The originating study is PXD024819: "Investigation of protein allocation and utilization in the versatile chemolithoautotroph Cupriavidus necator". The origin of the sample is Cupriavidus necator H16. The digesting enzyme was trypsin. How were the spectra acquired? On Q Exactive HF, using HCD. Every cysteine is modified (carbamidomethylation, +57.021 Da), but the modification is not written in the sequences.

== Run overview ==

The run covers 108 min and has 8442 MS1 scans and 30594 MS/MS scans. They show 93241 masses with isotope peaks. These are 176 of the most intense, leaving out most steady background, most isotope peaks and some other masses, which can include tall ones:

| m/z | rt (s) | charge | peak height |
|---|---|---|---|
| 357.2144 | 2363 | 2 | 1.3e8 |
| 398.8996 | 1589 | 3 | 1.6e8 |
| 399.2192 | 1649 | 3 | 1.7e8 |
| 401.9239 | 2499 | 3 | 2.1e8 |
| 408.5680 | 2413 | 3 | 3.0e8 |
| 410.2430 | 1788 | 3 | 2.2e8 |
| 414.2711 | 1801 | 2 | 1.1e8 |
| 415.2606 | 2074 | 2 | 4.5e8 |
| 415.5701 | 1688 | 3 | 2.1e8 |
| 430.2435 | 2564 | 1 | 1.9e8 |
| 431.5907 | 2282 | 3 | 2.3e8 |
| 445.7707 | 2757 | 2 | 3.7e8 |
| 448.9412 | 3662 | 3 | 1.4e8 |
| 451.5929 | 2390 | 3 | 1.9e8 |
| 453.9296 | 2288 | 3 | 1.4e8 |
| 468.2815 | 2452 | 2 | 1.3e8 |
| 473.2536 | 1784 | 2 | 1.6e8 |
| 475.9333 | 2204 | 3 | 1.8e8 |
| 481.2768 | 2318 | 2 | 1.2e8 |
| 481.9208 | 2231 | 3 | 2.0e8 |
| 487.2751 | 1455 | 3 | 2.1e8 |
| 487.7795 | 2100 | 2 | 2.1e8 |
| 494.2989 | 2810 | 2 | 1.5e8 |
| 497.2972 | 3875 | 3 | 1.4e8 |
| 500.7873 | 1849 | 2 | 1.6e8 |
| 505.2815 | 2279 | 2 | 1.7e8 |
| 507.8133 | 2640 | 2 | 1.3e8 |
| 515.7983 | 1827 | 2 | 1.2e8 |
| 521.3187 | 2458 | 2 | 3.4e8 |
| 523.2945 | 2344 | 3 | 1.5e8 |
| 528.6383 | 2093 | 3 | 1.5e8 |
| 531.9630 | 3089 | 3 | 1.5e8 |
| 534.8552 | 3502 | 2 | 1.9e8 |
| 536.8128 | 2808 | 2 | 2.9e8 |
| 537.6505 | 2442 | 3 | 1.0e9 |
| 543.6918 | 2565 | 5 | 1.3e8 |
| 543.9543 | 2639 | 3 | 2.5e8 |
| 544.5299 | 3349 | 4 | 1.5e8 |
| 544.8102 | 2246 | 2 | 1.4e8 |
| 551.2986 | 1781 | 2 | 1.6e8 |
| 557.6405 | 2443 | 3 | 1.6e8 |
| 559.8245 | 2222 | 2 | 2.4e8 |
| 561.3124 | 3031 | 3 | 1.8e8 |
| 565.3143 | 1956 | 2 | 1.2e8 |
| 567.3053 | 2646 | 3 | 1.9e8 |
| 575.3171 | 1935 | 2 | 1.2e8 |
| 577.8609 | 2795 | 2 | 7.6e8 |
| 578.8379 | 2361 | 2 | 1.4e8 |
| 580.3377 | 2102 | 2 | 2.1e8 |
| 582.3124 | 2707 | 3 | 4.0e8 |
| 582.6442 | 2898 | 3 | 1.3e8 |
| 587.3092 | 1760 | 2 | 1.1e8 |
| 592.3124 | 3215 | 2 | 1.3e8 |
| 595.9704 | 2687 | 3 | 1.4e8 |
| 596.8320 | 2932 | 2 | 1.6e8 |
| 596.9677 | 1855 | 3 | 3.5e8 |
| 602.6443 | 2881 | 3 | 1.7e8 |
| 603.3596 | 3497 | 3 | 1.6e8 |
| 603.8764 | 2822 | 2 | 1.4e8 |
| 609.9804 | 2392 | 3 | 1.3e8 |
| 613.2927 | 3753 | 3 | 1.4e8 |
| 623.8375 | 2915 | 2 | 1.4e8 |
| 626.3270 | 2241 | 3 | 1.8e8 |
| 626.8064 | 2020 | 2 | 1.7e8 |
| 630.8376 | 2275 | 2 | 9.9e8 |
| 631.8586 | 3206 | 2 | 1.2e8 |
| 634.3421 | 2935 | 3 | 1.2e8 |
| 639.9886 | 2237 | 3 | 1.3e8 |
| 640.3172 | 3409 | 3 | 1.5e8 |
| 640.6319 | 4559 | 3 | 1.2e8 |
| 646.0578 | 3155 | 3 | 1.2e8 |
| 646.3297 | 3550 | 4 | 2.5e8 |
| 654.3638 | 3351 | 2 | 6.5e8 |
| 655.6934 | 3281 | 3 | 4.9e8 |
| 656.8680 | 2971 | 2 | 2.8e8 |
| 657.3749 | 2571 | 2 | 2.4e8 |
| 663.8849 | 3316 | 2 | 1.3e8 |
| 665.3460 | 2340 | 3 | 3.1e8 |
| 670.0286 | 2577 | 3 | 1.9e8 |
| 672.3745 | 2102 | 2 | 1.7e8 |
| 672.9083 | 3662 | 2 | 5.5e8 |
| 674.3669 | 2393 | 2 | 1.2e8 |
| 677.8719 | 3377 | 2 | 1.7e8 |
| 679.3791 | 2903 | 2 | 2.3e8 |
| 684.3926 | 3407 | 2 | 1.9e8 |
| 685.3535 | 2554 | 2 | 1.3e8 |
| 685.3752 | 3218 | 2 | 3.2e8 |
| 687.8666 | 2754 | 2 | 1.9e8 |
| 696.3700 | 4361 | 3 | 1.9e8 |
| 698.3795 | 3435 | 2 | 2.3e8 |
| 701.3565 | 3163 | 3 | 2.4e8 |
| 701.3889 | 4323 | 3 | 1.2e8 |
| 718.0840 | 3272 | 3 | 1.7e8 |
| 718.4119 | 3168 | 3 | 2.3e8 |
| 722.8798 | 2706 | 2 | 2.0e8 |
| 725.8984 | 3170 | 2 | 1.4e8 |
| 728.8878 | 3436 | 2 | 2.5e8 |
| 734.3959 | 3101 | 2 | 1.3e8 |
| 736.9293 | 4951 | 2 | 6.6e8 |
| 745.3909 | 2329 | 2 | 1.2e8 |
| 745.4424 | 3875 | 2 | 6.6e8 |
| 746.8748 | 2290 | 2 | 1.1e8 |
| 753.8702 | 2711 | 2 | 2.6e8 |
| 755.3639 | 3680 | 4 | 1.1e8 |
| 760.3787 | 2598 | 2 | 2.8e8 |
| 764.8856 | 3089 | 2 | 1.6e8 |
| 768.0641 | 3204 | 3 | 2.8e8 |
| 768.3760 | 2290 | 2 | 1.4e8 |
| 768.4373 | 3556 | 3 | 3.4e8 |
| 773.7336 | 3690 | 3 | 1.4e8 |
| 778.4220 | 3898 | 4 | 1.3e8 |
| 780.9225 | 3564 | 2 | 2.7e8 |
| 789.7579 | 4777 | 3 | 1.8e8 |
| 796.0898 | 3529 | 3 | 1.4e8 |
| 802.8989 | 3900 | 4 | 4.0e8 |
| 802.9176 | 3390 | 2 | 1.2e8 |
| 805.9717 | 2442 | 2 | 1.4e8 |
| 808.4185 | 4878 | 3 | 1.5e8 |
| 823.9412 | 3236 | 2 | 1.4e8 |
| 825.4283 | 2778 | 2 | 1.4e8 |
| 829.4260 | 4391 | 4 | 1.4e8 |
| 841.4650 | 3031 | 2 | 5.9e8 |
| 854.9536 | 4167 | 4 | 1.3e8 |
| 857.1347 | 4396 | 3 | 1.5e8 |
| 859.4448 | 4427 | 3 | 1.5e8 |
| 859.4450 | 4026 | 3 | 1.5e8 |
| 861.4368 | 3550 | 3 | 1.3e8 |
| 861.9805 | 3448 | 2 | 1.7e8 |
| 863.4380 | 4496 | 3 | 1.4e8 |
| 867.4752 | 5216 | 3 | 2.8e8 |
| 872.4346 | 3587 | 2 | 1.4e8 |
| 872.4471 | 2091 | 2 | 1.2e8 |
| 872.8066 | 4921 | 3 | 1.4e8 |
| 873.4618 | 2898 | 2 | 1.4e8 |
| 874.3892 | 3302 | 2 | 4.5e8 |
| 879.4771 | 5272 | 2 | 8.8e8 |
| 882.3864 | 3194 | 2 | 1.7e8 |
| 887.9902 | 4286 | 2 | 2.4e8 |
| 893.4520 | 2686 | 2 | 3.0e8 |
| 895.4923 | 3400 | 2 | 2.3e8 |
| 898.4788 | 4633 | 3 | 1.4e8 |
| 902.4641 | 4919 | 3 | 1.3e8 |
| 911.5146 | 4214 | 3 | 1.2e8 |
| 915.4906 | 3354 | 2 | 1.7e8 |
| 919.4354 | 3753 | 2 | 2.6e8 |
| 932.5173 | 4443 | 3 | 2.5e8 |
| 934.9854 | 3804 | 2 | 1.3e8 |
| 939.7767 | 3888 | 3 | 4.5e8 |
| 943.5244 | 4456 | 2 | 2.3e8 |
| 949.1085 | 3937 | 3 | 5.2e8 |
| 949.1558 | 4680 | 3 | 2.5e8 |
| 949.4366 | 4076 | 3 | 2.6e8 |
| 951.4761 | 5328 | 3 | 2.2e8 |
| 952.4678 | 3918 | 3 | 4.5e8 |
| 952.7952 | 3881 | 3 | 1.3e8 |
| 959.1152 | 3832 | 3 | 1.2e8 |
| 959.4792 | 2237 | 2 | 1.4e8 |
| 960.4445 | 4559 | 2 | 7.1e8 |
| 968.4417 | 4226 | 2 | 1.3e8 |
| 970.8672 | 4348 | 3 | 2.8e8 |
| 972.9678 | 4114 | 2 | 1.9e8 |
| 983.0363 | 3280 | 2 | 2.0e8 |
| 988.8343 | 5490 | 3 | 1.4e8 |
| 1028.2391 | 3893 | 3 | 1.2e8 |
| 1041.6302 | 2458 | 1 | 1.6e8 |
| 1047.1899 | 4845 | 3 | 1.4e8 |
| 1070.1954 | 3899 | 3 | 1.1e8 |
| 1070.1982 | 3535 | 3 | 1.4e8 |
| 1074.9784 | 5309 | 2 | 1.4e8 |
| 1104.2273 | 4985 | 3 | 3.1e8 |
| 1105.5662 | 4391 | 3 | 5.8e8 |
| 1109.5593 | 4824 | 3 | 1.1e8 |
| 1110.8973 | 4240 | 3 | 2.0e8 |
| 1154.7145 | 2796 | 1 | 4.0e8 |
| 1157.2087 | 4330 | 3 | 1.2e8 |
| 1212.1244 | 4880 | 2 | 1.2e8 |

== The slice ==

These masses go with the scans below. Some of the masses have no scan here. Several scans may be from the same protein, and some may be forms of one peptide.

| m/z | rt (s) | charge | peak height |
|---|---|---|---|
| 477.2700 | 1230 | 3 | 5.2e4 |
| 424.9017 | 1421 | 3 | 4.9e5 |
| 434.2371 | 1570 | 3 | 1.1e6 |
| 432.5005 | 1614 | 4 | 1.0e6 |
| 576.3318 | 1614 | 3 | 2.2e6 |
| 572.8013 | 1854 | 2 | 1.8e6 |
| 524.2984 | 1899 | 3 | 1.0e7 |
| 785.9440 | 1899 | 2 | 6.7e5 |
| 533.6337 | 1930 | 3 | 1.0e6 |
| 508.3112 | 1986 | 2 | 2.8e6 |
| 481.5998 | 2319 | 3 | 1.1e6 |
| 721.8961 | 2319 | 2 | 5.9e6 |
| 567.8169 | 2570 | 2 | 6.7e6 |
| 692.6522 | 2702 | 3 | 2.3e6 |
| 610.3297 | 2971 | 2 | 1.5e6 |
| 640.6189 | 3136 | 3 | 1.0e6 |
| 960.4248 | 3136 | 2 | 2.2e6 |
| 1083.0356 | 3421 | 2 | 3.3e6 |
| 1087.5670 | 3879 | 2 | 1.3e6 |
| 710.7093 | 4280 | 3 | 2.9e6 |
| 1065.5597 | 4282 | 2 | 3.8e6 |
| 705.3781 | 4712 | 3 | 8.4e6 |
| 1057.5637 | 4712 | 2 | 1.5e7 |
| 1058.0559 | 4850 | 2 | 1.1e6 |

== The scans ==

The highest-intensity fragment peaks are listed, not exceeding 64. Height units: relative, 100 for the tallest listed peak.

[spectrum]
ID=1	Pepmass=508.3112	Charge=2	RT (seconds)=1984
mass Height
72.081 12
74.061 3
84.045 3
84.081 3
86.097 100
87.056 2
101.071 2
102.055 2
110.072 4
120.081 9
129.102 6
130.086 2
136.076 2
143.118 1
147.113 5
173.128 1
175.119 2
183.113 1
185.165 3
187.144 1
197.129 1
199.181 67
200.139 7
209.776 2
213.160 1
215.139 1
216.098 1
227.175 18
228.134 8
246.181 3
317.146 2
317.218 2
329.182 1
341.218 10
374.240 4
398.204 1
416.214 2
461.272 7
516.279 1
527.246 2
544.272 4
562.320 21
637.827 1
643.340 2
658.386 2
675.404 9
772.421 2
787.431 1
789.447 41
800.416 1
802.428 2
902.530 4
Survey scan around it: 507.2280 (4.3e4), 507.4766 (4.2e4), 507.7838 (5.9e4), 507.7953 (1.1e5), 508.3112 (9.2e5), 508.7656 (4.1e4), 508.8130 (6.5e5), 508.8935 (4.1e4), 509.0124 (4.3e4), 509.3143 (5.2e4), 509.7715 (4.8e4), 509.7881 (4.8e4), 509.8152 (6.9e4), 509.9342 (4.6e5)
Labelled peaks: 72.081: immonium V, 74.061: immonium T, 84.081: immonium K-NH3, 86.097: immonium L/I, 87.056: immonium N, 129.102: y1-H2O, 130.086: y1-NH3, 147.113: y1, 187.144: internal-IT-CO, 197.129: internal-IT-H2O, 199.181: a2, 200.139: internal-IN-CO, 215.139: internal-IT, 216.098: internal-SGA, 227.175: b2, 228.134: internal-IN, 246.181: y2, 317.146: internal-TSGA, 317.218: y3, 329.182: internal-NIT, 341.218: b3, 374.240: y4, 416.214: internal-NITS, 461.272: y5, 562.320: y6, 675.404: y7, 772.421: y8-NH3, 789.447: y8, 902.530: y9
Leading candidate: IINITSGAVK
Certainty: 0.99

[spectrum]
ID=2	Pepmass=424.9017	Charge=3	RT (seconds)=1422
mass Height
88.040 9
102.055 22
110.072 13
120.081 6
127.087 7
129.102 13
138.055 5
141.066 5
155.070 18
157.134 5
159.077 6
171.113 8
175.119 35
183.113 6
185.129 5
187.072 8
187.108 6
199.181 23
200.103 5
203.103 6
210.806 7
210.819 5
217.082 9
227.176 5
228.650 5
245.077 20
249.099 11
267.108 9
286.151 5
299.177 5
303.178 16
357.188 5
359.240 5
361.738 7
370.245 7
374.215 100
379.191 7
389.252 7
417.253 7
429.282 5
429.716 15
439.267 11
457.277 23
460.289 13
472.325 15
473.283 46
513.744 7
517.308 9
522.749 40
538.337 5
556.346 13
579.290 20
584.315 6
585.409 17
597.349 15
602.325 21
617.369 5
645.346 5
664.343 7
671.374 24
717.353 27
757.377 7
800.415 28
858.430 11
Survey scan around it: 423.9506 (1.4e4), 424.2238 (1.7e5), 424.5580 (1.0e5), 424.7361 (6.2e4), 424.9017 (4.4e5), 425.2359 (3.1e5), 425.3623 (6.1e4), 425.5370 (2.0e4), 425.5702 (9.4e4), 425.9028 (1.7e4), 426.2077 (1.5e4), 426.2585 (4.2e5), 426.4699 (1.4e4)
Labelled peaks: 88.040: immonium D, 102.055: immonium E, 120.081: b3-H2O++, 171.113: internal-GL, 175.119: y1, 183.113: b2-NH3, 187.108: internal-SV, 200.103: internal-AQ, 217.082: internal-DE-CO, 245.077: internal-DE, 286.151: y2-NH3, 303.178: y2, 357.188: y3-NH3, 370.245: b4, 374.215: y3, 429.282: a5, 439.267: b5-H2O, 457.277: b5, 473.283: y4, 538.337: b6-H2O, 556.346: b6, 584.315: y5-H2O, 602.325: y5, 671.374: b7, 717.353: y6, 800.415: b8
Leading candidate: KAGLSVDEVAQR
Certainty: 0.99

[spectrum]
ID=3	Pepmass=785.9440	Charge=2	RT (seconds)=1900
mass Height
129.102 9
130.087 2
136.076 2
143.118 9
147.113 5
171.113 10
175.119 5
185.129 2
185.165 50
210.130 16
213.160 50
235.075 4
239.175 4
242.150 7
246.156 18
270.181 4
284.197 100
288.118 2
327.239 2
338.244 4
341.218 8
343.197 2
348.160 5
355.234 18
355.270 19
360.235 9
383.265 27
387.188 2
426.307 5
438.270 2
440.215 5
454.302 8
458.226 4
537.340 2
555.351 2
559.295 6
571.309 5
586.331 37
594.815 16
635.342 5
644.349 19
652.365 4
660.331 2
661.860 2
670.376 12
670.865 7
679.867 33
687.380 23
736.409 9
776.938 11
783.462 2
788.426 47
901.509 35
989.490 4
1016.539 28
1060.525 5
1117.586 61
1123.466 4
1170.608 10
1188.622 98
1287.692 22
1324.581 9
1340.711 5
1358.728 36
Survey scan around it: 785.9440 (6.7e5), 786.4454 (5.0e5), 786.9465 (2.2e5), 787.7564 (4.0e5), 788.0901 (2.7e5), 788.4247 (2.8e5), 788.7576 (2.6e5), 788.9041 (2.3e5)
Labelled peaks: 129.102: y1-H2O, 130.087: y1-NH3, 143.118: internal-AV-CO, 147.113: y1, 171.113: internal-AV, 185.129: internal-IA, 185.165: a2, 213.160: b2, 242.150: internal-AVA, 284.197: b3, 288.118: internal-ATD, 343.197: internal-AVAT, 355.234: internal-IAVA, 355.270: a4, 360.235: y3, 383.265: b4, 387.188: internal-VATD, 426.307: a5, 454.302: b5, 537.340: b6-H2O, 555.351: b6, 559.295: y10++, 586.331: y5, 594.815: y11++, 635.342: y12-H2O++, 644.349: y12++, 652.365: b7-H2O, 670.376: b7, 670.865: y13-H2O++, 679.867: y13++, 687.380: y6, 736.409: y14++, 776.938: parent-H2O++, 783.462: b8, 788.426: y7, 901.509: y8, 1016.539: y9, 1117.586: y10, 1170.608: y11-H2O, 1188.622: y11, 1287.692: y12, 1340.711: y13-H2O, 1358.728: y13
Leading candidate: VIAVATDITTPEGRK
Certainty: 0.99

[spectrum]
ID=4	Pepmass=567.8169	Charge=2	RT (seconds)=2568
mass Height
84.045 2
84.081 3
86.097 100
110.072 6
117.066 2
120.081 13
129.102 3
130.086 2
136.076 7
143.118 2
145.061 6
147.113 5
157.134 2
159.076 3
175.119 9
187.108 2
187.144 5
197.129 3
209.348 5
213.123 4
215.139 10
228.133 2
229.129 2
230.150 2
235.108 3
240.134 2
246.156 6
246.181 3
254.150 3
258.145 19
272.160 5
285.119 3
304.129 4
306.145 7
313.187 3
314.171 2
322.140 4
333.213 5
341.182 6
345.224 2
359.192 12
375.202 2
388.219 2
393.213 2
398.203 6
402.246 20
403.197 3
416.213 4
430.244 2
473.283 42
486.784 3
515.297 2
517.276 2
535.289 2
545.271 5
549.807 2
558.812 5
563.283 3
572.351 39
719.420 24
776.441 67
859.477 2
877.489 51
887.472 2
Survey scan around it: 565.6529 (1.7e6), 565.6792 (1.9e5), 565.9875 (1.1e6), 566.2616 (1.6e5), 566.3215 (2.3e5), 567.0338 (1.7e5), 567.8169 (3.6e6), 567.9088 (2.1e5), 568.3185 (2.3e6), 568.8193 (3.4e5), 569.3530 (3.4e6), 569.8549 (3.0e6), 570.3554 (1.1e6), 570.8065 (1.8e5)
Labelled peaks: 86.097: immonium L/I, 117.066: a2, 120.081: immonium F, 145.061: b2, 159.076: internal-TG, 175.119: y1, 187.144: internal-LT-CO, 197.129: internal-LT-H2O, 215.139: internal-LT, 228.133: internal-VAG, 229.129: y2-NH3, 230.150: a3, 240.134: b3-H2O, 246.156: y2, 254.150: internal-GLT-H2O, 258.145: b3, 272.160: internal-GLT, 306.145: internal-TGF, 341.182: b4-H2O, 345.224: y3, 359.192: b4, 375.202: internal-GFVA, 388.219: a5, 398.203: b5-H2O, 402.246: y4, 416.213: b5, 430.244: y9-H2O++, 473.283: y5, 486.784: y10-H2O++, 515.297: y11-H2O++, 535.289: a6, 545.271: b6-H2O, 558.812: parent-H2O++, 563.283: b6, 572.351: y6, 719.420: y7, 776.441: y8, 859.477: y9-H2O, 877.489: y9
Leading candidate: SGLTGFVAGVAR
Certainty: 0.99

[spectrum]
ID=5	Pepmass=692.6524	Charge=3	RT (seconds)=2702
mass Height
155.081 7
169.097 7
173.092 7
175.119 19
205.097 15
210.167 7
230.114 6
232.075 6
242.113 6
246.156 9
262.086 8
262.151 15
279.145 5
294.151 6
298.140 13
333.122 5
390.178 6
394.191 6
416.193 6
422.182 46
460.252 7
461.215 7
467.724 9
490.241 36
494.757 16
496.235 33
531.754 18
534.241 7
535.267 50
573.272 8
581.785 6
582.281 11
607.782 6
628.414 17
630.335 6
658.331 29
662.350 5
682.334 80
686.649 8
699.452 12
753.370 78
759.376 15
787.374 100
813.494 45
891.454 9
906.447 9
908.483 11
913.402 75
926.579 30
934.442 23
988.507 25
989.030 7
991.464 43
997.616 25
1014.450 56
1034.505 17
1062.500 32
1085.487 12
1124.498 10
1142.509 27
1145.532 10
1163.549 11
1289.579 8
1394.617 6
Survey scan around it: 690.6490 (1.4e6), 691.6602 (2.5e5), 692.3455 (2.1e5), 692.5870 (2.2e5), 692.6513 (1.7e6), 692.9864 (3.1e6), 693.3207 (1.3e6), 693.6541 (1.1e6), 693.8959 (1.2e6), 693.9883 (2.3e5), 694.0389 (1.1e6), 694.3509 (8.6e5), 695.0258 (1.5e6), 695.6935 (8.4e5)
Labelled peaks: 155.081: internal-AT-H2O, 169.097: internal-PA, 173.092: internal-AT, 175.119: y1, 205.097: internal-FG, 230.114: internal-GAT, 232.075: internal-CA, 262.086: internal-TC, 262.151: y2, 294.151: b5++, 298.140: internal-EPA, 333.122: internal-ATC, 394.191: b7++, 422.182: y3, 467.724: b8++, 490.241: b4, 496.235: b9++, 531.754: b10++, 534.241: y9-H2O++, 535.267: y4, 573.272: b11-H2O++, 582.281: b11++, 630.335: a6, 658.331: b6, 682.334: y5, 686.649: parent-H2O+++, 753.370: y6, 759.376: a7, 787.374: b7, 906.447: a8, 913.402: y7, 934.442: b8, 991.464: b9, 1014.450: y8, 1034.505: a10, 1062.500: b10, 1085.487: y9, 1124.498: y10-H2O, 1142.509: y10, 1145.532: b11-H2O, 1163.549: b11, 1289.579: y11, 1394.617: b13
Leading candidate: RFGEPAEFGATCAFLCSR
Certainty: 0.99

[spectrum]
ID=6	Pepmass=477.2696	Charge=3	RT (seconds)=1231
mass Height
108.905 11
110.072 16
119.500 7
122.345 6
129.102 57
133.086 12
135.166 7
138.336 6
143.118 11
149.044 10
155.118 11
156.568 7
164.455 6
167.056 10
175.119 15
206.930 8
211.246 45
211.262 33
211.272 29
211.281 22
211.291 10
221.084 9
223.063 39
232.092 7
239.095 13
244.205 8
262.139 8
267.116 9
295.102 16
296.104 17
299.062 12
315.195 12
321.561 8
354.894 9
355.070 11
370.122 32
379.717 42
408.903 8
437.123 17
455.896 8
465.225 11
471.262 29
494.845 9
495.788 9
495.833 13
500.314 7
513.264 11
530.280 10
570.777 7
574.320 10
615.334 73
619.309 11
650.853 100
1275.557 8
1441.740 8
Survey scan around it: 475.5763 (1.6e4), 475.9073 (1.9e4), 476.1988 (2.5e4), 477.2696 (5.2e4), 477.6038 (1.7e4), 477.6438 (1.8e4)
Labelled peaks: 175.119: y1, 315.195: y5++, 379.717: y6++, 471.262: parent-NH3+++, 530.280: y9++, 615.334: y11++, 650.853: y12++
Leading candidate: KAGLSVDEVAQRR selected as M+1
Certainty: 0.99

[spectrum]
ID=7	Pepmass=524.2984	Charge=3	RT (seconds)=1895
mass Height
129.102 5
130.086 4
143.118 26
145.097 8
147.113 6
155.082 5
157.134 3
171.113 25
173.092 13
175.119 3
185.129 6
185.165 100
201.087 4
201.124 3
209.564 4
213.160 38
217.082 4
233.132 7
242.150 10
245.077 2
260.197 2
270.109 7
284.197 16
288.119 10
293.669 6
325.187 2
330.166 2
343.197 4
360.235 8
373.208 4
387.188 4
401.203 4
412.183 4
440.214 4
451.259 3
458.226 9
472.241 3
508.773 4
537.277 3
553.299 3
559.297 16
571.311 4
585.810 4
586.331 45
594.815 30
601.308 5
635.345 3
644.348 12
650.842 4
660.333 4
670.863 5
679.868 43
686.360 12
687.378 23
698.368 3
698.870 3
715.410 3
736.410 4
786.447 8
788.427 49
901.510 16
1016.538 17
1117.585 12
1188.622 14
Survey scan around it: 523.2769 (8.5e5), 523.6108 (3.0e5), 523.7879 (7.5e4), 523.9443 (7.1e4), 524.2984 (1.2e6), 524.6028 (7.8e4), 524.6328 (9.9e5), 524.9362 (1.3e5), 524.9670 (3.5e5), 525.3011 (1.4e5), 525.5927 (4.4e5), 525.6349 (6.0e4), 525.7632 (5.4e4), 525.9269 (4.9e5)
The same neutral mass as scan 3, at another charge and at about the same time. Recurring here: that scan's y9, y10, y10++, y11, y11++, y12++, y13++ and y14++.
Labelled peaks: 129.102: y1-H2O, 130.086: y1-NH3, 143.118: internal-AV-CO, 145.097: internal-AT-CO, 147.113: y1, 155.082: internal-AT-H2O, 157.134: internal-IA-CO, 171.113: internal-AV, 173.092: internal-AT, 185.129: internal-IA, 185.165: a2, 213.160: b2, 217.082: internal-TD, 242.150: internal-AVA, 270.109: internal-ATD-H2O, 284.197: b3, 288.119: internal-ATD, 293.669: y5++, 330.166: internal-TDI, 343.197: internal-AVAT, 360.235: y3, 387.188: internal-VATD, 401.203: internal-ATDI, 451.259: y8++, 508.773: y9++, 559.297: y10++, 585.810: y11-H2O++, 586.331: y5, 594.815: y11++, 635.345: y12-H2O++, 644.348: y12++, 670.863: y13-H2O++, 679.868: y13++, 687.378: y6, 736.410: y14++, 788.427: y7, 901.510: y8, 1016.538: y9, 1117.585: y10, 1188.622: y11
Leading candidate: VIAVATDITTPEGRK
Certainty: 0.99

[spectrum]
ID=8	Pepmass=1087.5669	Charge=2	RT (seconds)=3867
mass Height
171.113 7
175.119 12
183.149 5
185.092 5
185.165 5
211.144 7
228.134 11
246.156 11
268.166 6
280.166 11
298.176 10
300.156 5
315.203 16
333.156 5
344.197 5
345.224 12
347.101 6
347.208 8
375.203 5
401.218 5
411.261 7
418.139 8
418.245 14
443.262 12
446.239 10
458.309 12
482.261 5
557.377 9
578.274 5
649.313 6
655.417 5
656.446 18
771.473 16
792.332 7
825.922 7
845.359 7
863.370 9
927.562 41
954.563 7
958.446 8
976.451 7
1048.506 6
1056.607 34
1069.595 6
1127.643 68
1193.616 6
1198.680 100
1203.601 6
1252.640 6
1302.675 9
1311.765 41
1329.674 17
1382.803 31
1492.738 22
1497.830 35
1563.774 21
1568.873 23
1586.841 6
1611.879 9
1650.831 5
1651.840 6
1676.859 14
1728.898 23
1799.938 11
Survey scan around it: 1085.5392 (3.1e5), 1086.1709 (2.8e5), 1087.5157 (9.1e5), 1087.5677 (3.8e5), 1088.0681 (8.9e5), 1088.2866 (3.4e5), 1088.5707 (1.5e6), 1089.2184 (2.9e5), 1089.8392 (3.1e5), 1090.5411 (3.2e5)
Labelled peaks: 171.113: b2, 175.119: y1, 228.134: b3, 246.156: y2, 345.224: y3, 347.101: internal-CAD, 347.208: a4, 375.203: b4, 418.139: internal-ACAD, 418.245: a5, 446.239: b5, 458.309: y4, 557.377: y5, 656.446: y6, 771.473: y7, 792.332: b8, 845.359: b9-H2O, 863.370: b9, 927.562: y9, 958.446: b10-H2O, 976.451: b10, 1056.607: y10, 1127.643: y11, 1198.680: y12, 1311.765: y13, 1382.803: y14, 1497.830: y15, 1568.873: y16, 1728.898: y17, 1799.938: y18
Leading candidate: GLGFACADALAAEGVDVVIVAR
Certainty: 0.99
Likely interfering peptide: TTPSIIAYMEDGEILVGAPAK, 2+, precursor 1088.56. Ions: 300.156: b3, 315.203: y3, 443.262: y5, 655.417: y7, 954.563: y10, 1069.595: y11, 1329.674: y13, 1492.738: y14, 1563.774: y15, 1676.859: y16

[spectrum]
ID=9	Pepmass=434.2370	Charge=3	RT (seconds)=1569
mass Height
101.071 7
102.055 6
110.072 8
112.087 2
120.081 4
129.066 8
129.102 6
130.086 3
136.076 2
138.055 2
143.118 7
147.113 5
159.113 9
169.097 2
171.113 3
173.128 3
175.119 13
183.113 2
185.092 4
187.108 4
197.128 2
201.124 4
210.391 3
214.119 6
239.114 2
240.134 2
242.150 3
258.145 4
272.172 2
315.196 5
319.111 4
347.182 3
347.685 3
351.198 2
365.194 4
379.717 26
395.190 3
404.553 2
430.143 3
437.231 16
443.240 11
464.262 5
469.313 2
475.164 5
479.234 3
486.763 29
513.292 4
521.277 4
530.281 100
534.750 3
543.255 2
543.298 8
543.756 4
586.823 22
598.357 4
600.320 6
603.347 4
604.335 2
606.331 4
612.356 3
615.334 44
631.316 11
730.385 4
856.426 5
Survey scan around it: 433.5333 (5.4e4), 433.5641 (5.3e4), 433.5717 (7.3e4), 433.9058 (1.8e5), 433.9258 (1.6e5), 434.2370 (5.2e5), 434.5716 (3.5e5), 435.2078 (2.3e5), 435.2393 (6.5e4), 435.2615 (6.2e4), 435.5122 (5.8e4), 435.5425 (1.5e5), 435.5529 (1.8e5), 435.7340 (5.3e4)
Labelled peaks: 101.071: a2, 102.055: immonium E, 112.087: immonium R-NH3, 129.066: b2, 143.118: internal-GL-CO, 159.113: internal-SV-CO, 169.097: internal-SV-H2O, 171.113: internal-GL, 173.128: internal-LS-CO, 175.119: y1, 183.113: internal-LS-H2O, 187.108: internal-SV, 201.124: internal-LS, 240.134: internal-GLS-H2O, 242.150: b3, 258.145: internal-GLS, 315.196: y5++, 379.717: y6++, 437.231: y7++, 486.763: y8++, 513.292: y4-NH3, 521.277: y9-H2O++, 530.281: y9++, 586.823: y10++, 606.331: y11-H2O++, 612.356: y5-NH3, 615.334: y11++, 856.426: y7-NH3
Leading candidate: AGLSVDEVAQRR
Certainty: 0.99

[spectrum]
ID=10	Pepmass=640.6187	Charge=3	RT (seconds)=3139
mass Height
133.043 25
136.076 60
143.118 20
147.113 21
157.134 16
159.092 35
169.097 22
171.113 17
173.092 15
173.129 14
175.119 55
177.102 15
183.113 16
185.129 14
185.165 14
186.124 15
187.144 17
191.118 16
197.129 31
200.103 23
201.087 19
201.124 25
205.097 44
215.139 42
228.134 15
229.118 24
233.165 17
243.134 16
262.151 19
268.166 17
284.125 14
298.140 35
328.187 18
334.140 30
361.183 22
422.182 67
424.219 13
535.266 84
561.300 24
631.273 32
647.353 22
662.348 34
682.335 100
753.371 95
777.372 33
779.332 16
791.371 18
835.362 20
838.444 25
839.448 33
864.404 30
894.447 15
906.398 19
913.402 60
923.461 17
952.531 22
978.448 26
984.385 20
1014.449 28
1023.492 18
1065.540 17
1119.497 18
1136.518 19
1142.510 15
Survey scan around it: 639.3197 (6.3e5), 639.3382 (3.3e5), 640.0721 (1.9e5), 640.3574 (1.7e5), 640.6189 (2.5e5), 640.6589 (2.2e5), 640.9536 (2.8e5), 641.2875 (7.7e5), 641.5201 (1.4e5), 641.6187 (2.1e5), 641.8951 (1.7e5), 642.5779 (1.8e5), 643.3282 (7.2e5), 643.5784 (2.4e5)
Compared with scan 5, the neutral mass is about 156.10 Da lighter. Recurring here: scan 5's y2, y3, y4, y5, y6, y7, y8 and y10. Moved by the same mass: scan 5's b4 to 334.140 (b3 here), b7 to 631.273 (b6 here), b9 to 835.362 (b8 here), b10 to 906.398 (b9 here).
Labelled peaks: 133.043: immonium C(cam), 175.119: y1, 177.102: a2, 205.097: b2, 262.151: y2, 284.125: internal-GEP, 298.140: internal-EPA, 334.140: b3, 422.182: y3, 535.266: y4, 631.273: b6, 682.335: y5, 753.371: y6, 835.362: b8, 906.398: b9, 913.402: y7, 1014.449: y8, 1142.510: y10
Leading candidate: FGEPAEFGATCAFLCSR
Certainty: 0.99

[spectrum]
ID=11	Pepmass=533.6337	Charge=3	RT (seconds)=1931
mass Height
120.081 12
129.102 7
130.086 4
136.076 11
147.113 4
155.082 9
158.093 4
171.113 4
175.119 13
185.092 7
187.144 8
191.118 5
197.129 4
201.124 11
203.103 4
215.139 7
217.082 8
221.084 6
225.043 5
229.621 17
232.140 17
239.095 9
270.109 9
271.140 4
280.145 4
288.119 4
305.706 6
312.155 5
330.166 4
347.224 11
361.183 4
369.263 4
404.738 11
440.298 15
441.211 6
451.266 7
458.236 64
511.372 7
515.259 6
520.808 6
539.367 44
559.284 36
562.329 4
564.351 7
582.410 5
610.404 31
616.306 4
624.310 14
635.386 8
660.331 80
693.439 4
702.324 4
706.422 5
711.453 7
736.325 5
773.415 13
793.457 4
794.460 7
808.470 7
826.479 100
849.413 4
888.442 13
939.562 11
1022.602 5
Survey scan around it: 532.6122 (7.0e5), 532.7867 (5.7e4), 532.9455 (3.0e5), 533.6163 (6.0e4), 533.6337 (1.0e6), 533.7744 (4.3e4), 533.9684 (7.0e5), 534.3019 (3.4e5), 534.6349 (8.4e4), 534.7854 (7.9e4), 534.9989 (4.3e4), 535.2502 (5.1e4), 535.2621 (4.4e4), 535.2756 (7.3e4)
Labelled peaks: 120.081: b2-NH3++, 158.093: y1-NH3, 171.113: internal-AV, 175.119: y1, 185.092: internal-TT-H2O, 187.144: internal-IT-CO, 197.129: internal-IT-H2O, 203.103: internal-TT, 215.139: internal-IT, 217.082: internal-TD, 229.621: y4++, 232.140: y2, 270.109: internal-ATD-H2O, 271.140: y5-H2O++, 280.145: y5++, 288.119: internal-ATD, 305.706: b6++, 312.155: internal-TDI-H2O, 330.166: internal-TDI, 347.224: b7-H2O++, 361.183: y3, 369.263: b3, 404.738: b8-H2O++, 440.298: b4, 441.211: y4-NH3, 458.236: y4, 511.372: a5, 520.808: b10++, 539.367: b5, 559.284: y5, 562.329: b11-H2O++, 582.410: a6, 610.404: b6, 660.331: y6, 693.439: b7-H2O, 711.453: b7, 773.415: y7, 808.470: b8-H2O, 826.479: b8, 888.442: y8, 939.562: b9, 1022.602: b10-H2O
Leading candidate: RVIAVATDITTPEGR
Certainty: 0.99
Likely interfering peptide: SDRVNETSAALYLR, 3+, precursor 532.28. Ions: 451.266: y3, 564.351: y4, 635.386: y5, 706.422: y6, 793.457: y7

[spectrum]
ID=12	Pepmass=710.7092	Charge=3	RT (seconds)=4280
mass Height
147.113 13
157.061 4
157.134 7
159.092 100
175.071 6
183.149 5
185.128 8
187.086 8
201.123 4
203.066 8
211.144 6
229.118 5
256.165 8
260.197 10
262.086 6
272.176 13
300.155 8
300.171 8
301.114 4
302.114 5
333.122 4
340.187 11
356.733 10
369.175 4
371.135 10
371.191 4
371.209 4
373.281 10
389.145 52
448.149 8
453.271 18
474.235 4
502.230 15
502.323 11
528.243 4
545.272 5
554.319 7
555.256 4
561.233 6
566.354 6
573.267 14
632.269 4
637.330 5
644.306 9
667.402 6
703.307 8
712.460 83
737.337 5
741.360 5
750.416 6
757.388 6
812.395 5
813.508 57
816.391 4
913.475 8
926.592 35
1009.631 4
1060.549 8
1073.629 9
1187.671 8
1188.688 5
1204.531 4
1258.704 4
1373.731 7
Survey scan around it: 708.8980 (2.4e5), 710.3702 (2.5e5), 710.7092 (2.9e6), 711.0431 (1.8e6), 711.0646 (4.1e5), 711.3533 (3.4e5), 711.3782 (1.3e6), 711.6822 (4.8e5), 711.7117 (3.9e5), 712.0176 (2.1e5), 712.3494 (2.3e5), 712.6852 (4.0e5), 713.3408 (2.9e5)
Labelled peaks: 147.113: y1, 157.134: internal-LA-CO, 159.092: immonium W, 175.071: a2, 183.149: internal-PI-CO, 185.128: internal-LA, 201.123: internal-LD-CO, 203.066: b2, 211.144: internal-PI, 229.118: internal-LD, 256.165: internal-LAA, 260.197: y2, 262.086: internal-NM[+15.9949], 272.176: internal-WL-CO, 300.155: internal-ALD, 300.171: internal-WL, 301.114: internal-DAN, 302.114: internal-DW, 333.122: internal-ANM[+15.9949], 340.187: internal-PIE, 356.733: y6++, 371.135: b3-H2O, 371.191: internal-AALD, 371.209: internal-WLA, 373.281: y3, 389.145: b3, 448.149: internal-DANM[+15.9949], 453.271: internal-PIEL, 474.235: a4, 502.230: b4, 502.323: y4, 545.272: a5, 555.256: b5-H2O, 566.354: internal-PIELI, 573.267: b5, 644.306: b6, 712.460: y6, 757.388: b7, 813.508: y7, 926.592: y8, 1009.631: y9-CH4SO, 1073.629: y9, 1187.671: y10, 1204.531: b11, 1258.704: y11, 1373.731: y12
Leading candidate: SDWLAALDANM[+15.9949]LTPIELIK
Certainty: 0.99

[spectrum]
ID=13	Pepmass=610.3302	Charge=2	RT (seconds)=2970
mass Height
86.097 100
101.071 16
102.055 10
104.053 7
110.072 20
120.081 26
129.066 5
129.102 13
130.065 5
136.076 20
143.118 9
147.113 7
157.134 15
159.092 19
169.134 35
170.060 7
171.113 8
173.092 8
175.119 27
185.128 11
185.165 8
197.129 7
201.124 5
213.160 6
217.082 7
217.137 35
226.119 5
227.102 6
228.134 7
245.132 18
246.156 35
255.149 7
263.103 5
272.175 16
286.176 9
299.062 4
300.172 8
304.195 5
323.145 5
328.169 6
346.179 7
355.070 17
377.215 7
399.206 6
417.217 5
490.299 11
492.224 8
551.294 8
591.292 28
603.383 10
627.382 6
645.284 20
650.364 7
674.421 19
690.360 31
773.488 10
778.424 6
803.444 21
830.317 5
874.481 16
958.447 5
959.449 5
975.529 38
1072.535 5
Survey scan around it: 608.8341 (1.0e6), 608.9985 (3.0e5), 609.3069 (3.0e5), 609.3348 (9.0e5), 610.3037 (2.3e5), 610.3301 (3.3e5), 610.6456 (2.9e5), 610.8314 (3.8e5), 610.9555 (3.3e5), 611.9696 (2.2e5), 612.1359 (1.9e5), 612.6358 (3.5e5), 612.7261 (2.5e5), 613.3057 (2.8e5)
Labelled peaks: 86.097: immonium L/I, 104.053: immonium M, 157.134: internal-AL-CO, 173.092: internal-TA, 175.119: y1, 185.128: internal-AL, 185.165: internal-LV-CO, 213.160: internal-LV, 217.137: a2, 245.132: b2, 246.156: y2, 286.176: internal-TAL, 328.169: b3-H2O, 346.179: b3, 399.206: b4-H2O, 417.217: b4, 492.224: y4, 591.292: y5, 690.360: y6, 803.444: y7, 874.481: y8, 975.529: y9
Leading candidate: LMTALVVMDAR
Certainty: 0.99

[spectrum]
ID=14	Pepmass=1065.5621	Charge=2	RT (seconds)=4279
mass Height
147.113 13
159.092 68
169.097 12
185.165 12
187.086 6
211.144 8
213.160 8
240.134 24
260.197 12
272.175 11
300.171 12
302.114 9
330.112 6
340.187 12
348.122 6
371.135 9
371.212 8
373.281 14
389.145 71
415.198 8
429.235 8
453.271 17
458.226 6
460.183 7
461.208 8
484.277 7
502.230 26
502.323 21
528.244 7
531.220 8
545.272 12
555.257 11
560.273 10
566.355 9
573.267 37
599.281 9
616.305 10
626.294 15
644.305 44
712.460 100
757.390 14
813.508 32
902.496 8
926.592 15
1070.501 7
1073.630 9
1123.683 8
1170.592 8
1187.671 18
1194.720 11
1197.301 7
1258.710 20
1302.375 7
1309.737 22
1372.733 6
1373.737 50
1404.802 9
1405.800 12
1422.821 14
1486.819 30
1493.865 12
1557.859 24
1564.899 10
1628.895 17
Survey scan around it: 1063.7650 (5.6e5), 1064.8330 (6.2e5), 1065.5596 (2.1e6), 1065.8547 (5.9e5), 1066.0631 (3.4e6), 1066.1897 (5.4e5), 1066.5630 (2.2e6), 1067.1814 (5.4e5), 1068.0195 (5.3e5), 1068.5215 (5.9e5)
The same neutral mass as scan 12, at another charge and at about the same time. Shared peaks include scan 12's y4, y6, y7, y8, y9, y10, y11 and y12.
Labelled peaks: 147.113: y1, 159.092: immonium W, 211.144: internal-PI, 260.197: y2, 272.175: internal-WL-CO, 300.171: internal-WL, 302.114: internal-DW, 340.187: internal-PIE, 371.135: b3-H2O, 373.281: y3, 389.145: b3, 415.198: internal-DWL, 453.271: internal-PIEL, 502.230: b4, 502.323: y4, 545.272: a5, 555.257: b5-H2O, 566.355: internal-PIELI, 573.267: b5, 616.305: a6, 626.294: b6-H2O, 644.305: b6, 712.460: y6, 757.390: b7, 813.508: y7, 926.592: y8, 1073.630: y9, 1187.671: y10, 1258.710: y11, 1309.737: y12-CH4SO, 1373.737: y12, 1422.821: y13-CH4SO, 1486.819: y13, 1493.865: y14-CH4SO, 1557.859: y14, 1564.899: y15-CH4SO, 1628.895: y15
Leading candidate: SDWLAALDANM[+15.9949]LTPIELIK
Certainty: 0.99

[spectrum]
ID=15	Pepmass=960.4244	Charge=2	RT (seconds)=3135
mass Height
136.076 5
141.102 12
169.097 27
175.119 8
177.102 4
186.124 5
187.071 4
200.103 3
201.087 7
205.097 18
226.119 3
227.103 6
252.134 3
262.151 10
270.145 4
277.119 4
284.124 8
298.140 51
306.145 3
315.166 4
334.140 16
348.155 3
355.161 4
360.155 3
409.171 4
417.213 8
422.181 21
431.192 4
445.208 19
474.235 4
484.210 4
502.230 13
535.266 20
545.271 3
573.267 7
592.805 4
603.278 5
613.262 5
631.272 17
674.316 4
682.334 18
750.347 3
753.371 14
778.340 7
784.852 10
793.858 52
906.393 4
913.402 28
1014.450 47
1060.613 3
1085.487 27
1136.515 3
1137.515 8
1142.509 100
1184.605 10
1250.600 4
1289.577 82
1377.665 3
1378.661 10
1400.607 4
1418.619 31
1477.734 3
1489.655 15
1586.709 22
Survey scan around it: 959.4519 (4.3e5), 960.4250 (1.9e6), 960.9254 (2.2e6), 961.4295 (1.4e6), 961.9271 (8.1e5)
Same neutral mass as scan 10, at another charge and at about the same time. Shared peaks include that scan's y2, y3, y4, y5, y6, y7, y8 and y10.
Labelled peaks: 141.102: internal-PA-CO, 169.097: internal-PA, 175.119: y1, 177.102: a2, 187.071: internal-GE, 201.087: internal-AE, 205.097: b2, 227.103: internal-EP, 262.151: y2, 277.119: internal-EF, 284.124: internal-GEP, 298.140: internal-EPA, 306.145: a3, 334.140: b3, 348.155: internal-AEF, 355.161: internal-GEPA, 422.181: y3, 431.192: b4, 445.208: internal-PAEF, 474.235: a5, 502.230: b5, 535.266: y4, 573.267: internal-PAEFGA, 603.278: a6, 613.262: b6-H2O, 631.272: b6, 682.334: y5, 750.347: a7, 753.371: y6, 778.340: b7, 784.852: y14-H2O++, 793.858: y14++, 906.393: b9, 913.402: y7, 1014.450: y8, 1085.487: y9, 1142.509: y10, 1289.577: y11, 1400.607: y12-H2O, 1418.619: y12, 1489.655: y13, 1586.709: y14
Leading candidate: FGEPAEFGATCAFLCSR
Certainty: 0.99

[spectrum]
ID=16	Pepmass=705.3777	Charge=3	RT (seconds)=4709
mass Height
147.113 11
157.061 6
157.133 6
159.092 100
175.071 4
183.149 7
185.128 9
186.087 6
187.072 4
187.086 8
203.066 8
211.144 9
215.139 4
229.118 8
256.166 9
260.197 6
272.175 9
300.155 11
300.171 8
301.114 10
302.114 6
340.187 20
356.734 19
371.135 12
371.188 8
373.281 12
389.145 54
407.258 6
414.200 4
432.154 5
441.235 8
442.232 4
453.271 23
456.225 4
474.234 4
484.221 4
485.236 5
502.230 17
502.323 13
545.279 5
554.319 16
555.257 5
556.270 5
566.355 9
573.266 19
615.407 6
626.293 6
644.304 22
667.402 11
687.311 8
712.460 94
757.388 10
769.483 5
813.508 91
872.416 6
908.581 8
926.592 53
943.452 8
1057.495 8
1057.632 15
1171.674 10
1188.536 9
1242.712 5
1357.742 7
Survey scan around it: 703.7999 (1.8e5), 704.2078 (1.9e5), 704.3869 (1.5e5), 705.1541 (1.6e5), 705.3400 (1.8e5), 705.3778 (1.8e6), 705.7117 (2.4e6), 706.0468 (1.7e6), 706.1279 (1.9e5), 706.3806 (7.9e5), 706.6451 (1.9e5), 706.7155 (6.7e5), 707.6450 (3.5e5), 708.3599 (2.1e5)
Compared with scan 12, the neutral mass is about 15.99 Da lighter. Shared peaks include scan 12's y1, y2, y3, y4, y6, y6++, y7 and y8. Shifted by that mass: that scan's b11 to 1188.536, y9 to 1057.632, y10 to 1171.674, y11 to 1242.712, y12 to 1357.742.
Labelled peaks: 147.113: y1, 157.133: internal-LA-CO, 159.092: immonium W, 175.071: a2, 183.149: internal-PI-CO, 185.128: internal-LA, 186.087: internal-AN, 187.072: internal-DA, 203.066: b2, 211.144: internal-PI, 215.139: internal-LT, 229.118: internal-LD, 256.166: internal-LAA, 260.197: y2, 272.175: internal-WL-CO, 300.155: internal-ALD, 300.171: internal-WL, 301.114: internal-DAN, 302.114: internal-DW, 340.187: internal-PIE, 356.734: y6++, 371.135: b3-H2O, 373.281: y3, 389.145: b3, 407.258: y7++, 414.200: internal-LDAN, 432.154: internal-DANM, 441.235: internal-TPIE, 453.271: internal-PIEL, 474.234: a4, 484.221: b4-H2O, 502.230: b4, 502.323: y4, 555.257: b5-H2O, 566.355: internal-PIELI, 573.266: b5, 615.407: y5, 626.293: b6-H2O, 644.304: b6, 712.460: y6, 757.388: b7, 813.508: y7, 872.416: b8, 908.581: y8-H2O, 926.592: y8, 943.452: b9, 1057.495: b10, 1057.632: y9, 1171.674: y10, 1188.536: b11, 1242.712: y11, 1357.742: y12
Leading candidate: SDWLAALDANMLTPIELIK
Certainty: 0.99

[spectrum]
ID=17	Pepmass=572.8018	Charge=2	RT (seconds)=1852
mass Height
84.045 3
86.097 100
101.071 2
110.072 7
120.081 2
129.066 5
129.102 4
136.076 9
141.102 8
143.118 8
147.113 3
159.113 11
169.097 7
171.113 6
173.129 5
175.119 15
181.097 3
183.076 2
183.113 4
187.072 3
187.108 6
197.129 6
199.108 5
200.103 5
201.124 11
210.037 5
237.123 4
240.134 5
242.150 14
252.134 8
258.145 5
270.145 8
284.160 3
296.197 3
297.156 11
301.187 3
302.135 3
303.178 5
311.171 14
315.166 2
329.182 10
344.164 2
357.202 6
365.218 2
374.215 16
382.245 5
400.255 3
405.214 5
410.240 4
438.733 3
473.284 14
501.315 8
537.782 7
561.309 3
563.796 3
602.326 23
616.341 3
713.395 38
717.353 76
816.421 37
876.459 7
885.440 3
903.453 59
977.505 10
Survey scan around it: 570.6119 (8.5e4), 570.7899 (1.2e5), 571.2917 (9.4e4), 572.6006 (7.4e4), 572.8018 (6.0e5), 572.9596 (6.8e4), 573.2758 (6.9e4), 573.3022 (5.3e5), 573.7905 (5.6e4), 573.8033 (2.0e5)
Relative to scan 2, the neutral mass is about 128.09 Da lighter. Recurring here: that scan's y1, y2, y3, y4, y5 and y6. Moved by the same mass: that scan's b4 to 242.150 (b3 here), b5 to 329.182 (b4 here).
Labelled peaks: 84.045: immonium E-H2O, 86.097: immonium L/I, 101.071: a2, 129.066: b2, 143.118: internal-GL-CO, 159.113: internal-SV-CO, 169.097: internal-SV-H2O, 171.113: internal-GL, 173.129: internal-LS-CO, 175.119: y1, 183.113: internal-LS-H2O, 187.108: internal-SV, 200.103: internal-AQ, 201.124: internal-LS, 240.134: internal-GLS-H2O, 242.150: b3, 258.145: internal-GLS, 301.187: a4, 302.135: internal-SVD, 303.178: y2, 311.171: b4-H2O, 329.182: b4, 374.215: y3, 410.240: b5-H2O, 473.284: y4, 563.796: parent-H2O++, 602.326: y5, 717.353: y6, 816.421: y7, 885.440: y8-H2O, 903.453: y8
Leading candidate: AGLSVDEVAQR
Certainty: 0.99

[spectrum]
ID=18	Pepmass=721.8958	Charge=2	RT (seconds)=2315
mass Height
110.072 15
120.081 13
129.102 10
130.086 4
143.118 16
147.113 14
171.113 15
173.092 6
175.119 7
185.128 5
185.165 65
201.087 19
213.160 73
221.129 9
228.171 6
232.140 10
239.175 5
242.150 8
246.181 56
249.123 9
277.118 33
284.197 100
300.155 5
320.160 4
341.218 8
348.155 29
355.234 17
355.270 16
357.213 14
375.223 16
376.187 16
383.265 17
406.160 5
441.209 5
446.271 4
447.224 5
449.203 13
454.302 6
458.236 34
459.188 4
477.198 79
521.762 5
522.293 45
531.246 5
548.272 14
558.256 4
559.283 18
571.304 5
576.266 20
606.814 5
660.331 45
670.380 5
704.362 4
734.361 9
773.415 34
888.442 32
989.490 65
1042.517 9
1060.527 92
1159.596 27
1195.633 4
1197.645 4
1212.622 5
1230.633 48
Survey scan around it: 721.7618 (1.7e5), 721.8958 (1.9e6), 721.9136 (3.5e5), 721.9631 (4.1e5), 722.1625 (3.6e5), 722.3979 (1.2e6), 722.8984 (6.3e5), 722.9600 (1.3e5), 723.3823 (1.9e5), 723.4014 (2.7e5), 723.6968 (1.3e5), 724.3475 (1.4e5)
Compared with scan 7, this peptide measures about 128.10 Da lighter. Shared peaks include that scan's b2 and b3. Moved by the same mass: that scan's y3 to 232.140 (y2 here), y5 to 458.236 (y4 here), y6 to 559.283 (y5 here), y7 to 660.331 (y6 here), y8 to 773.415 (y7 here).
Labelled peaks: 143.118: internal-AV-CO, 171.113: internal-AV, 173.092: internal-AT, 175.119: y1, 185.128: internal-IA, 185.165: a2, 213.160: b2, 232.140: y2, 242.150: internal-AVA, 284.197: b3, 300.155: internal-TTP, 355.234: internal-IAVA, 355.270: a4, 383.265: b4, 441.209: y4-NH3, 454.302: b5, 458.236: y4, 521.762: y10-H2O++, 559.283: y5, 606.814: y12-H2O++, 660.331: y6, 670.380: b7, 773.415: y7, 888.442: y8, 989.490: y9, 1042.517: y10-H2O, 1060.527: y10, 1159.596: y11, 1212.622: y12-H2O, 1230.633: y12
Leading candidate: VIAVATDITTPEGR
Certainty: 0.99

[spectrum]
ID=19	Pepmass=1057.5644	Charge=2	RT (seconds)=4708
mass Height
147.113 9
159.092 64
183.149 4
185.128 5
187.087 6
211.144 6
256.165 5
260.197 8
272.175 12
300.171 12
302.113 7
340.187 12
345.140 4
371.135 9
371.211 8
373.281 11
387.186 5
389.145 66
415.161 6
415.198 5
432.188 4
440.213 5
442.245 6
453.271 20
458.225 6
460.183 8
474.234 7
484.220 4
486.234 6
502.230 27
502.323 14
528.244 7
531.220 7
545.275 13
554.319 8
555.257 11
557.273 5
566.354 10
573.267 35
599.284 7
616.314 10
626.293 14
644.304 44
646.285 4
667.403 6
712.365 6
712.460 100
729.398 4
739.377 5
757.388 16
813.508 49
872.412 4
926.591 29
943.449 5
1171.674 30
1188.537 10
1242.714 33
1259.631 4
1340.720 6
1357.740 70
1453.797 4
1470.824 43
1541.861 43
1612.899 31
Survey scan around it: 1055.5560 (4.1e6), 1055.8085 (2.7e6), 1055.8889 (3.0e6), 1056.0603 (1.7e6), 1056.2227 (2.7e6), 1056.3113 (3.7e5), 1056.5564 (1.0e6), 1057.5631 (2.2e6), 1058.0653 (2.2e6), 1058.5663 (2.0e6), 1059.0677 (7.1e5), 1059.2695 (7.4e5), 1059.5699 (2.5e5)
Same neutral mass as scan 16, at another charge and at about the same time. Shared peaks include that scan's y3, y4, y6, y7, y8, y10, y11 and y12.
Labelled peaks: 147.113: y1, 159.092: immonium W, 183.149: internal-PI-CO, 185.128: internal-LA, 211.144: internal-PI, 256.165: internal-LAA, 260.197: y2, 272.175: internal-WL-CO, 300.171: internal-WL, 302.113: internal-DW, 340.187: internal-PIE, 371.135: b3-H2O, 373.281: y3, 389.145: b3, 415.198: internal-DWL, 442.245: internal-WLAA, 453.271: internal-PIEL, 474.234: a4, 484.220: b4-H2O, 486.234: internal-DWLA, 502.230: b4, 502.323: y4, 545.275: a5, 555.257: b5-H2O, 566.354: internal-PIELI, 573.267: b5, 626.293: b6-H2O, 644.304: b6, 712.460: y6, 729.398: a7, 739.377: b7-H2O, 757.388: b7, 813.508: y7, 872.412: b8, 926.591: y8, 943.449: b9, 1171.674: y10, 1188.537: b11, 1242.714: y11, 1340.720: y12-NH3, 1357.740: y12, 1453.797: y13-NH3, 1470.824: y13, 1541.861: y14, 1612.899: y15
Leading candidate: SDWLAALDANMLTPIELIK
Certainty: 0.99

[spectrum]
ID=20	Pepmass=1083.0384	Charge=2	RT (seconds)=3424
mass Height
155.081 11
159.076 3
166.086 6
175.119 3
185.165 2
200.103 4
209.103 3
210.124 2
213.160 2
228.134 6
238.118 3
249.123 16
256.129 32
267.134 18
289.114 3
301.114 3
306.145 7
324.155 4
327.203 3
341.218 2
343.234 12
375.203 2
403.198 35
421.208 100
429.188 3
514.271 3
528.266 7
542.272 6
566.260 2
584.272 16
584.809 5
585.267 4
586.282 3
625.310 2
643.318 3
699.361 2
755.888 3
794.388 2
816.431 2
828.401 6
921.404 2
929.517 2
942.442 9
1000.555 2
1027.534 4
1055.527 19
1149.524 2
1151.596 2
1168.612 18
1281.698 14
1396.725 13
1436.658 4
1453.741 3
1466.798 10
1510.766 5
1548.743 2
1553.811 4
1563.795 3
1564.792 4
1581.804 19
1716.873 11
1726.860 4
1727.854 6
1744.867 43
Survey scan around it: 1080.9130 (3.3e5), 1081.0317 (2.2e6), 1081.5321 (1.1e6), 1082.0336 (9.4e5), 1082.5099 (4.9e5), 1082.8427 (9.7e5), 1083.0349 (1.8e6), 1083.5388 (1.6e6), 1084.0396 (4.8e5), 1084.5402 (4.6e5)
Labelled peaks: 155.081: internal-PG, 159.076: internal-TG, 166.086: y1, 209.103: b2, 228.134: internal-NI, 238.118: internal-PGT-H2O, 249.123: y2-H2O, 256.129: internal-PGT, 267.134: y2, 301.114: internal-DGGA, 306.145: y3-H2O, 324.155: y3, 341.218: internal-NIL, 403.198: y4-H2O, 421.208: y4, 429.188: b4, 528.266: b10++, 542.272: b5, 566.260: y5-H2O, 584.272: y5, 584.809: b11++, 625.310: b6-H2O, 643.318: b6, 755.888: b15++, 828.401: b8, 942.442: b9, 1027.534: a10, 1055.527: b10, 1168.612: b11, 1281.698: b12, 1396.725: b13, 1453.741: b14, 1510.766: b15, 1553.811: a16, 1563.795: b16-H2O, 1564.792: b16-H2O iso1, 1581.804: b16, 1716.873: a17, 1726.860: b17-H2O, 1727.854: b17-NH3, 1744.867: b17
Leading candidate: HAGYITGQNILLDGGAYPGTF
Certainty: 0.99

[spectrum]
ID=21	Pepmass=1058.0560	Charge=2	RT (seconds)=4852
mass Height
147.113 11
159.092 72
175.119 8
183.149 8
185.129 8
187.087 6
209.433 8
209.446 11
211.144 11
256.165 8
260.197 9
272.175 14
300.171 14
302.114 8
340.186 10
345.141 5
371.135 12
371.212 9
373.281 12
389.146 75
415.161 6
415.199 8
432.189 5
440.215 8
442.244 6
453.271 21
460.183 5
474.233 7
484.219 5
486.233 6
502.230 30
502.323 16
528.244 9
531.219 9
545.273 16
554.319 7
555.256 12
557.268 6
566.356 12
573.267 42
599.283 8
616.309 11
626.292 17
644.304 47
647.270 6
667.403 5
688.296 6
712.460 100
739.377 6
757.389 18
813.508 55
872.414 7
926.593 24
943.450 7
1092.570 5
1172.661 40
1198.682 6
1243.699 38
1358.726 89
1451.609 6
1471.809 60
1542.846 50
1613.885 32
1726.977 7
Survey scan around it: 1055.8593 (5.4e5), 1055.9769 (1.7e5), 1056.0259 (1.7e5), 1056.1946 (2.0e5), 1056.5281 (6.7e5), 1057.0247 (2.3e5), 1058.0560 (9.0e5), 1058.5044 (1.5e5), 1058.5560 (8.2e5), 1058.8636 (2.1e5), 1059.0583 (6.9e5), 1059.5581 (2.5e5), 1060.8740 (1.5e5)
Against scan 19, this peptide measures about 0.98 Da heavier. The peaks in common include that scan's b9, y1, y2, y3, y4, y6, y7 and y8. Shifted by that mass: that scan's y10 to 1172.661, y11 to 1243.699, y12 to 1358.726, y13 to 1471.809, y14 to 1542.846.
Labelled peaks: 147.113: y1, 159.092: immonium W, 183.149: internal-PI-CO, 185.129: internal-LA, 211.144: internal-PI, 256.165: internal-LAA, 260.197: y2, 272.175: internal-WL-CO, 300.171: internal-WL, 302.114: internal-DW, 340.186: internal-PIE, 371.135: b3-H2O, 373.281: y3, 389.146: b3, 415.199: internal-DWL, 442.244: internal-WLAA, 453.271: internal-PIEL, 474.233: a4, 484.219: b4-H2O, 486.233: internal-DWLA, 502.230: b4, 502.323: y4, 545.273: a5, 555.256: b5-H2O, 566.356: internal-PIELI, 573.267: b5, 616.309: a6, 626.292: b6-H2O, 644.304: b6, 712.460: y6, 739.377: b7-H2O, 757.389: b7, 813.508: y7, 872.414: b8, 926.593: y8, 943.450: b9, 1172.661: y10, 1243.699: y11, 1358.726: y12, 1471.809: y13, 1542.846: y14, 1613.885: y15, 1726.977: y16
Leading candidate: SDWLAALDAN[+0.9840]MLTPIELIK
Certainty: 0.95

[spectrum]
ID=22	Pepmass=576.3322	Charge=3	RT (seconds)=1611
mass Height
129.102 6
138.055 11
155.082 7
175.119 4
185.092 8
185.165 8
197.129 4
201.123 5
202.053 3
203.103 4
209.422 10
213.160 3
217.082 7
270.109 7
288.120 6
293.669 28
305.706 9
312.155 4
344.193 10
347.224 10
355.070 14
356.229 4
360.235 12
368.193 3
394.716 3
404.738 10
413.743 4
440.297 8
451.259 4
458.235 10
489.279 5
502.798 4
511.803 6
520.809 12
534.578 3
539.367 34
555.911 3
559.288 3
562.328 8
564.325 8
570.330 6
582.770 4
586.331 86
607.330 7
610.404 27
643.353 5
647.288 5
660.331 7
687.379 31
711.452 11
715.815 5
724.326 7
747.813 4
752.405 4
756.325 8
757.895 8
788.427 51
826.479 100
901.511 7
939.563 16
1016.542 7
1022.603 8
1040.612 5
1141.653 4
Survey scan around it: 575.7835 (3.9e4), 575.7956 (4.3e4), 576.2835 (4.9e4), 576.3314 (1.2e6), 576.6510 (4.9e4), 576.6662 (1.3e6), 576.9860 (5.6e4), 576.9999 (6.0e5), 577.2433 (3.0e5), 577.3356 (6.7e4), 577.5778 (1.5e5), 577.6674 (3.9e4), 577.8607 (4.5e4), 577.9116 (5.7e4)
Compared with scan 11, the neutral mass is about 128.10 Da heavier. The peaks in common include that scan's b4, b5, b6, b6++, b7, b8, b9 and b10++. Shifted by that mass, divided by the ion's charge: scan 11's y2 to 360.235 (y3 here), y3 to 489.279 (y4 here), y4 to 586.331 (y5 here), y4++ to 293.669 (y5++ here), y5 to 687.379 (y6 here).
Labelled peaks: 129.102: y1-H2O, 185.092: internal-TT-H2O, 185.165: internal-VI-CO, 203.103: internal-TT, 213.160: internal-VI, 217.082: internal-TD, 270.109: internal-ATD-H2O, 288.120: internal-ATD, 293.669: y5++, 305.706: b6++, 344.193: y6++, 347.224: b7-H2O++, 356.229: b7++, 360.235: y3, 394.716: y7++, 404.738: b8-H2O++, 413.743: b8++, 440.297: b4, 451.259: y8++, 489.279: y4, 511.803: b10-H2O++, 520.809: b10++, 539.367: b5, 562.328: b11-H2O++, 570.330: parent-H2O+++, 586.331: y5, 610.404: b6, 687.379: y6, 711.452: b7, 788.427: y7, 826.479: b8, 901.511: y8, 939.563: b9, 1016.542: y9, 1022.603: b10-H2O, 1040.612: b10, 1141.653: b11
Leading candidate: RVIAVATDITTPEGRK
Certainty: 0.99

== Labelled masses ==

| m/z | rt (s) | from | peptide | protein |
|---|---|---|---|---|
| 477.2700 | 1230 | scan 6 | KAGLSVDEVAQRR selected as M+1 | Dehydrogenase with different specificities (Related to short-chain alcohol dehydrogenases) (Q0KD44) |
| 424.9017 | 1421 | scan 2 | KAGLSVDEVAQR | Dehydrogenase with different specificities (Related to short-chain alcohol dehydrogenases) (Q0KD44) |
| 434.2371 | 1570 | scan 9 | AGLSVDEVAQRR | Dehydrogenase with different specificities (Related to short-chain alcohol dehydrogenases) (Q0KD44) |
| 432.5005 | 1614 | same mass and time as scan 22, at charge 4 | RVIAVATDITTPEGRK | Dehydrogenase with different specificities (Related to short-chain alcohol dehydrogenases) (Q0KD44) |
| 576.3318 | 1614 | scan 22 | RVIAVATDITTPEGRK | Dehydrogenase with different specificities (Related to short-chain alcohol dehydrogenases) (Q0KD44) |
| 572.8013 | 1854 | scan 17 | AGLSVDEVAQR | Dehydrogenase with different specificities (Related to short-chain alcohol dehydrogenases) (Q0KD44) |
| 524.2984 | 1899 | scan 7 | VIAVATDITTPEGRK | Dehydrogenase with different specificities (Related to short-chain alcohol dehydrogenases) (Q0KD44) |
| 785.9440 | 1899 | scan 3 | VIAVATDITTPEGRK | Dehydrogenase with different specificities (Related to short-chain alcohol dehydrogenases) (Q0KD44) |
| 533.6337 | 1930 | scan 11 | RVIAVATDITTPEGR | Dehydrogenase with different specificities (Related to short-chain alcohol dehydrogenases) (Q0KD44) |
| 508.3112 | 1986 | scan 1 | IINITSGAVK | Dehydrogenase with different specificities (Related to short-chain alcohol dehydrogenases) (Q0KD44) |
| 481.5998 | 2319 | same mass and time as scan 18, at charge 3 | VIAVATDITTPEGR | Dehydrogenase with different specificities (Related to short-chain alcohol dehydrogenases) (Q0KD44) |
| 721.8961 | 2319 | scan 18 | VIAVATDITTPEGR | Dehydrogenase with different specificities (Related to short-chain alcohol dehydrogenases) (Q0KD44) |
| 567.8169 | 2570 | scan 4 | SGLTGFVAGVAR | Dehydrogenase with different specificities (Related to short-chain alcohol dehydrogenases) (Q0KD44) |
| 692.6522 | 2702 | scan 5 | RFGEPAEFGATCAFLCSR | Dehydrogenase with different specificities (Related to short-chain alcohol dehydrogenases) (Q0KD44) |
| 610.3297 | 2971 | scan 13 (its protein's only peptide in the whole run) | LMTALVVMDAR | D-alanyl-D-alanine endopeptidase (A0AAE5ZDF1) (rests on one peptide) |
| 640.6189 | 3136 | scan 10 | FGEPAEFGATCAFLCSR | Dehydrogenase with different specificities (Related to short-chain alcohol dehydrogenases) (Q0KD44) |
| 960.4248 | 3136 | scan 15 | FGEPAEFGATCAFLCSR | Dehydrogenase with different specificities (Related to short-chain alcohol dehydrogenases) (Q0KD44) |
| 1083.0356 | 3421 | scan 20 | HAGYITGQNILLDGGAYPGTF | Dehydrogenase with different specificities (Related to short-chain alcohol dehydrogenases) (Q0KD44) |
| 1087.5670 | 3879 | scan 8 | GLGFACADALAAEGVDVVIVAR | Dehydrogenase with different specificities (Related to short-chain alcohol dehydrogenases) (Q0KD44) |
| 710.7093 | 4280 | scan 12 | SDWLAALDANM[+15.9949]LTPIELIK | Dehydrogenase with different specificities (Related to short-chain alcohol dehydrogenases) (Q0KD44) |
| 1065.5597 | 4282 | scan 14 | SDWLAALDANM[+15.9949]LTPIELIK | Dehydrogenase with different specificities (Related to short-chain alcohol dehydrogenases) (Q0KD44) |
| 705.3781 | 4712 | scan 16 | SDWLAALDANMLTPIELIK | Dehydrogenase with different specificities (Related to short-chain alcohol dehydrogenases) (Q0KD44) |
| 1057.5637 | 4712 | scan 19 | SDWLAALDANMLTPIELIK | Dehydrogenase with different specificities (Related to short-chain alcohol dehydrogenases) (Q0KD44) |
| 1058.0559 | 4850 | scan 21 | SDWLAALDAN[+0.9840]MLTPIELIK | Dehydrogenase with different specificities (Related to short-chain alcohol dehydrogenases) (Q0KD44) |

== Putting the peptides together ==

- Scans 1, 2, 3, 4, 5, 6, 7, 8, 9, 10, 11, 12, 14, 15, 16, 17, 18, 19, 20, 21 and 22: 15 peptides of Dehydrogenase with different specificities (Related to short-chain alcohol dehydrogenases) (H16_A0931, Q0KD44). These scans cover residues 18-39, 58-73, 106-124, 138-147, 161-172, 204-216 and 224-262 of its 262 residues.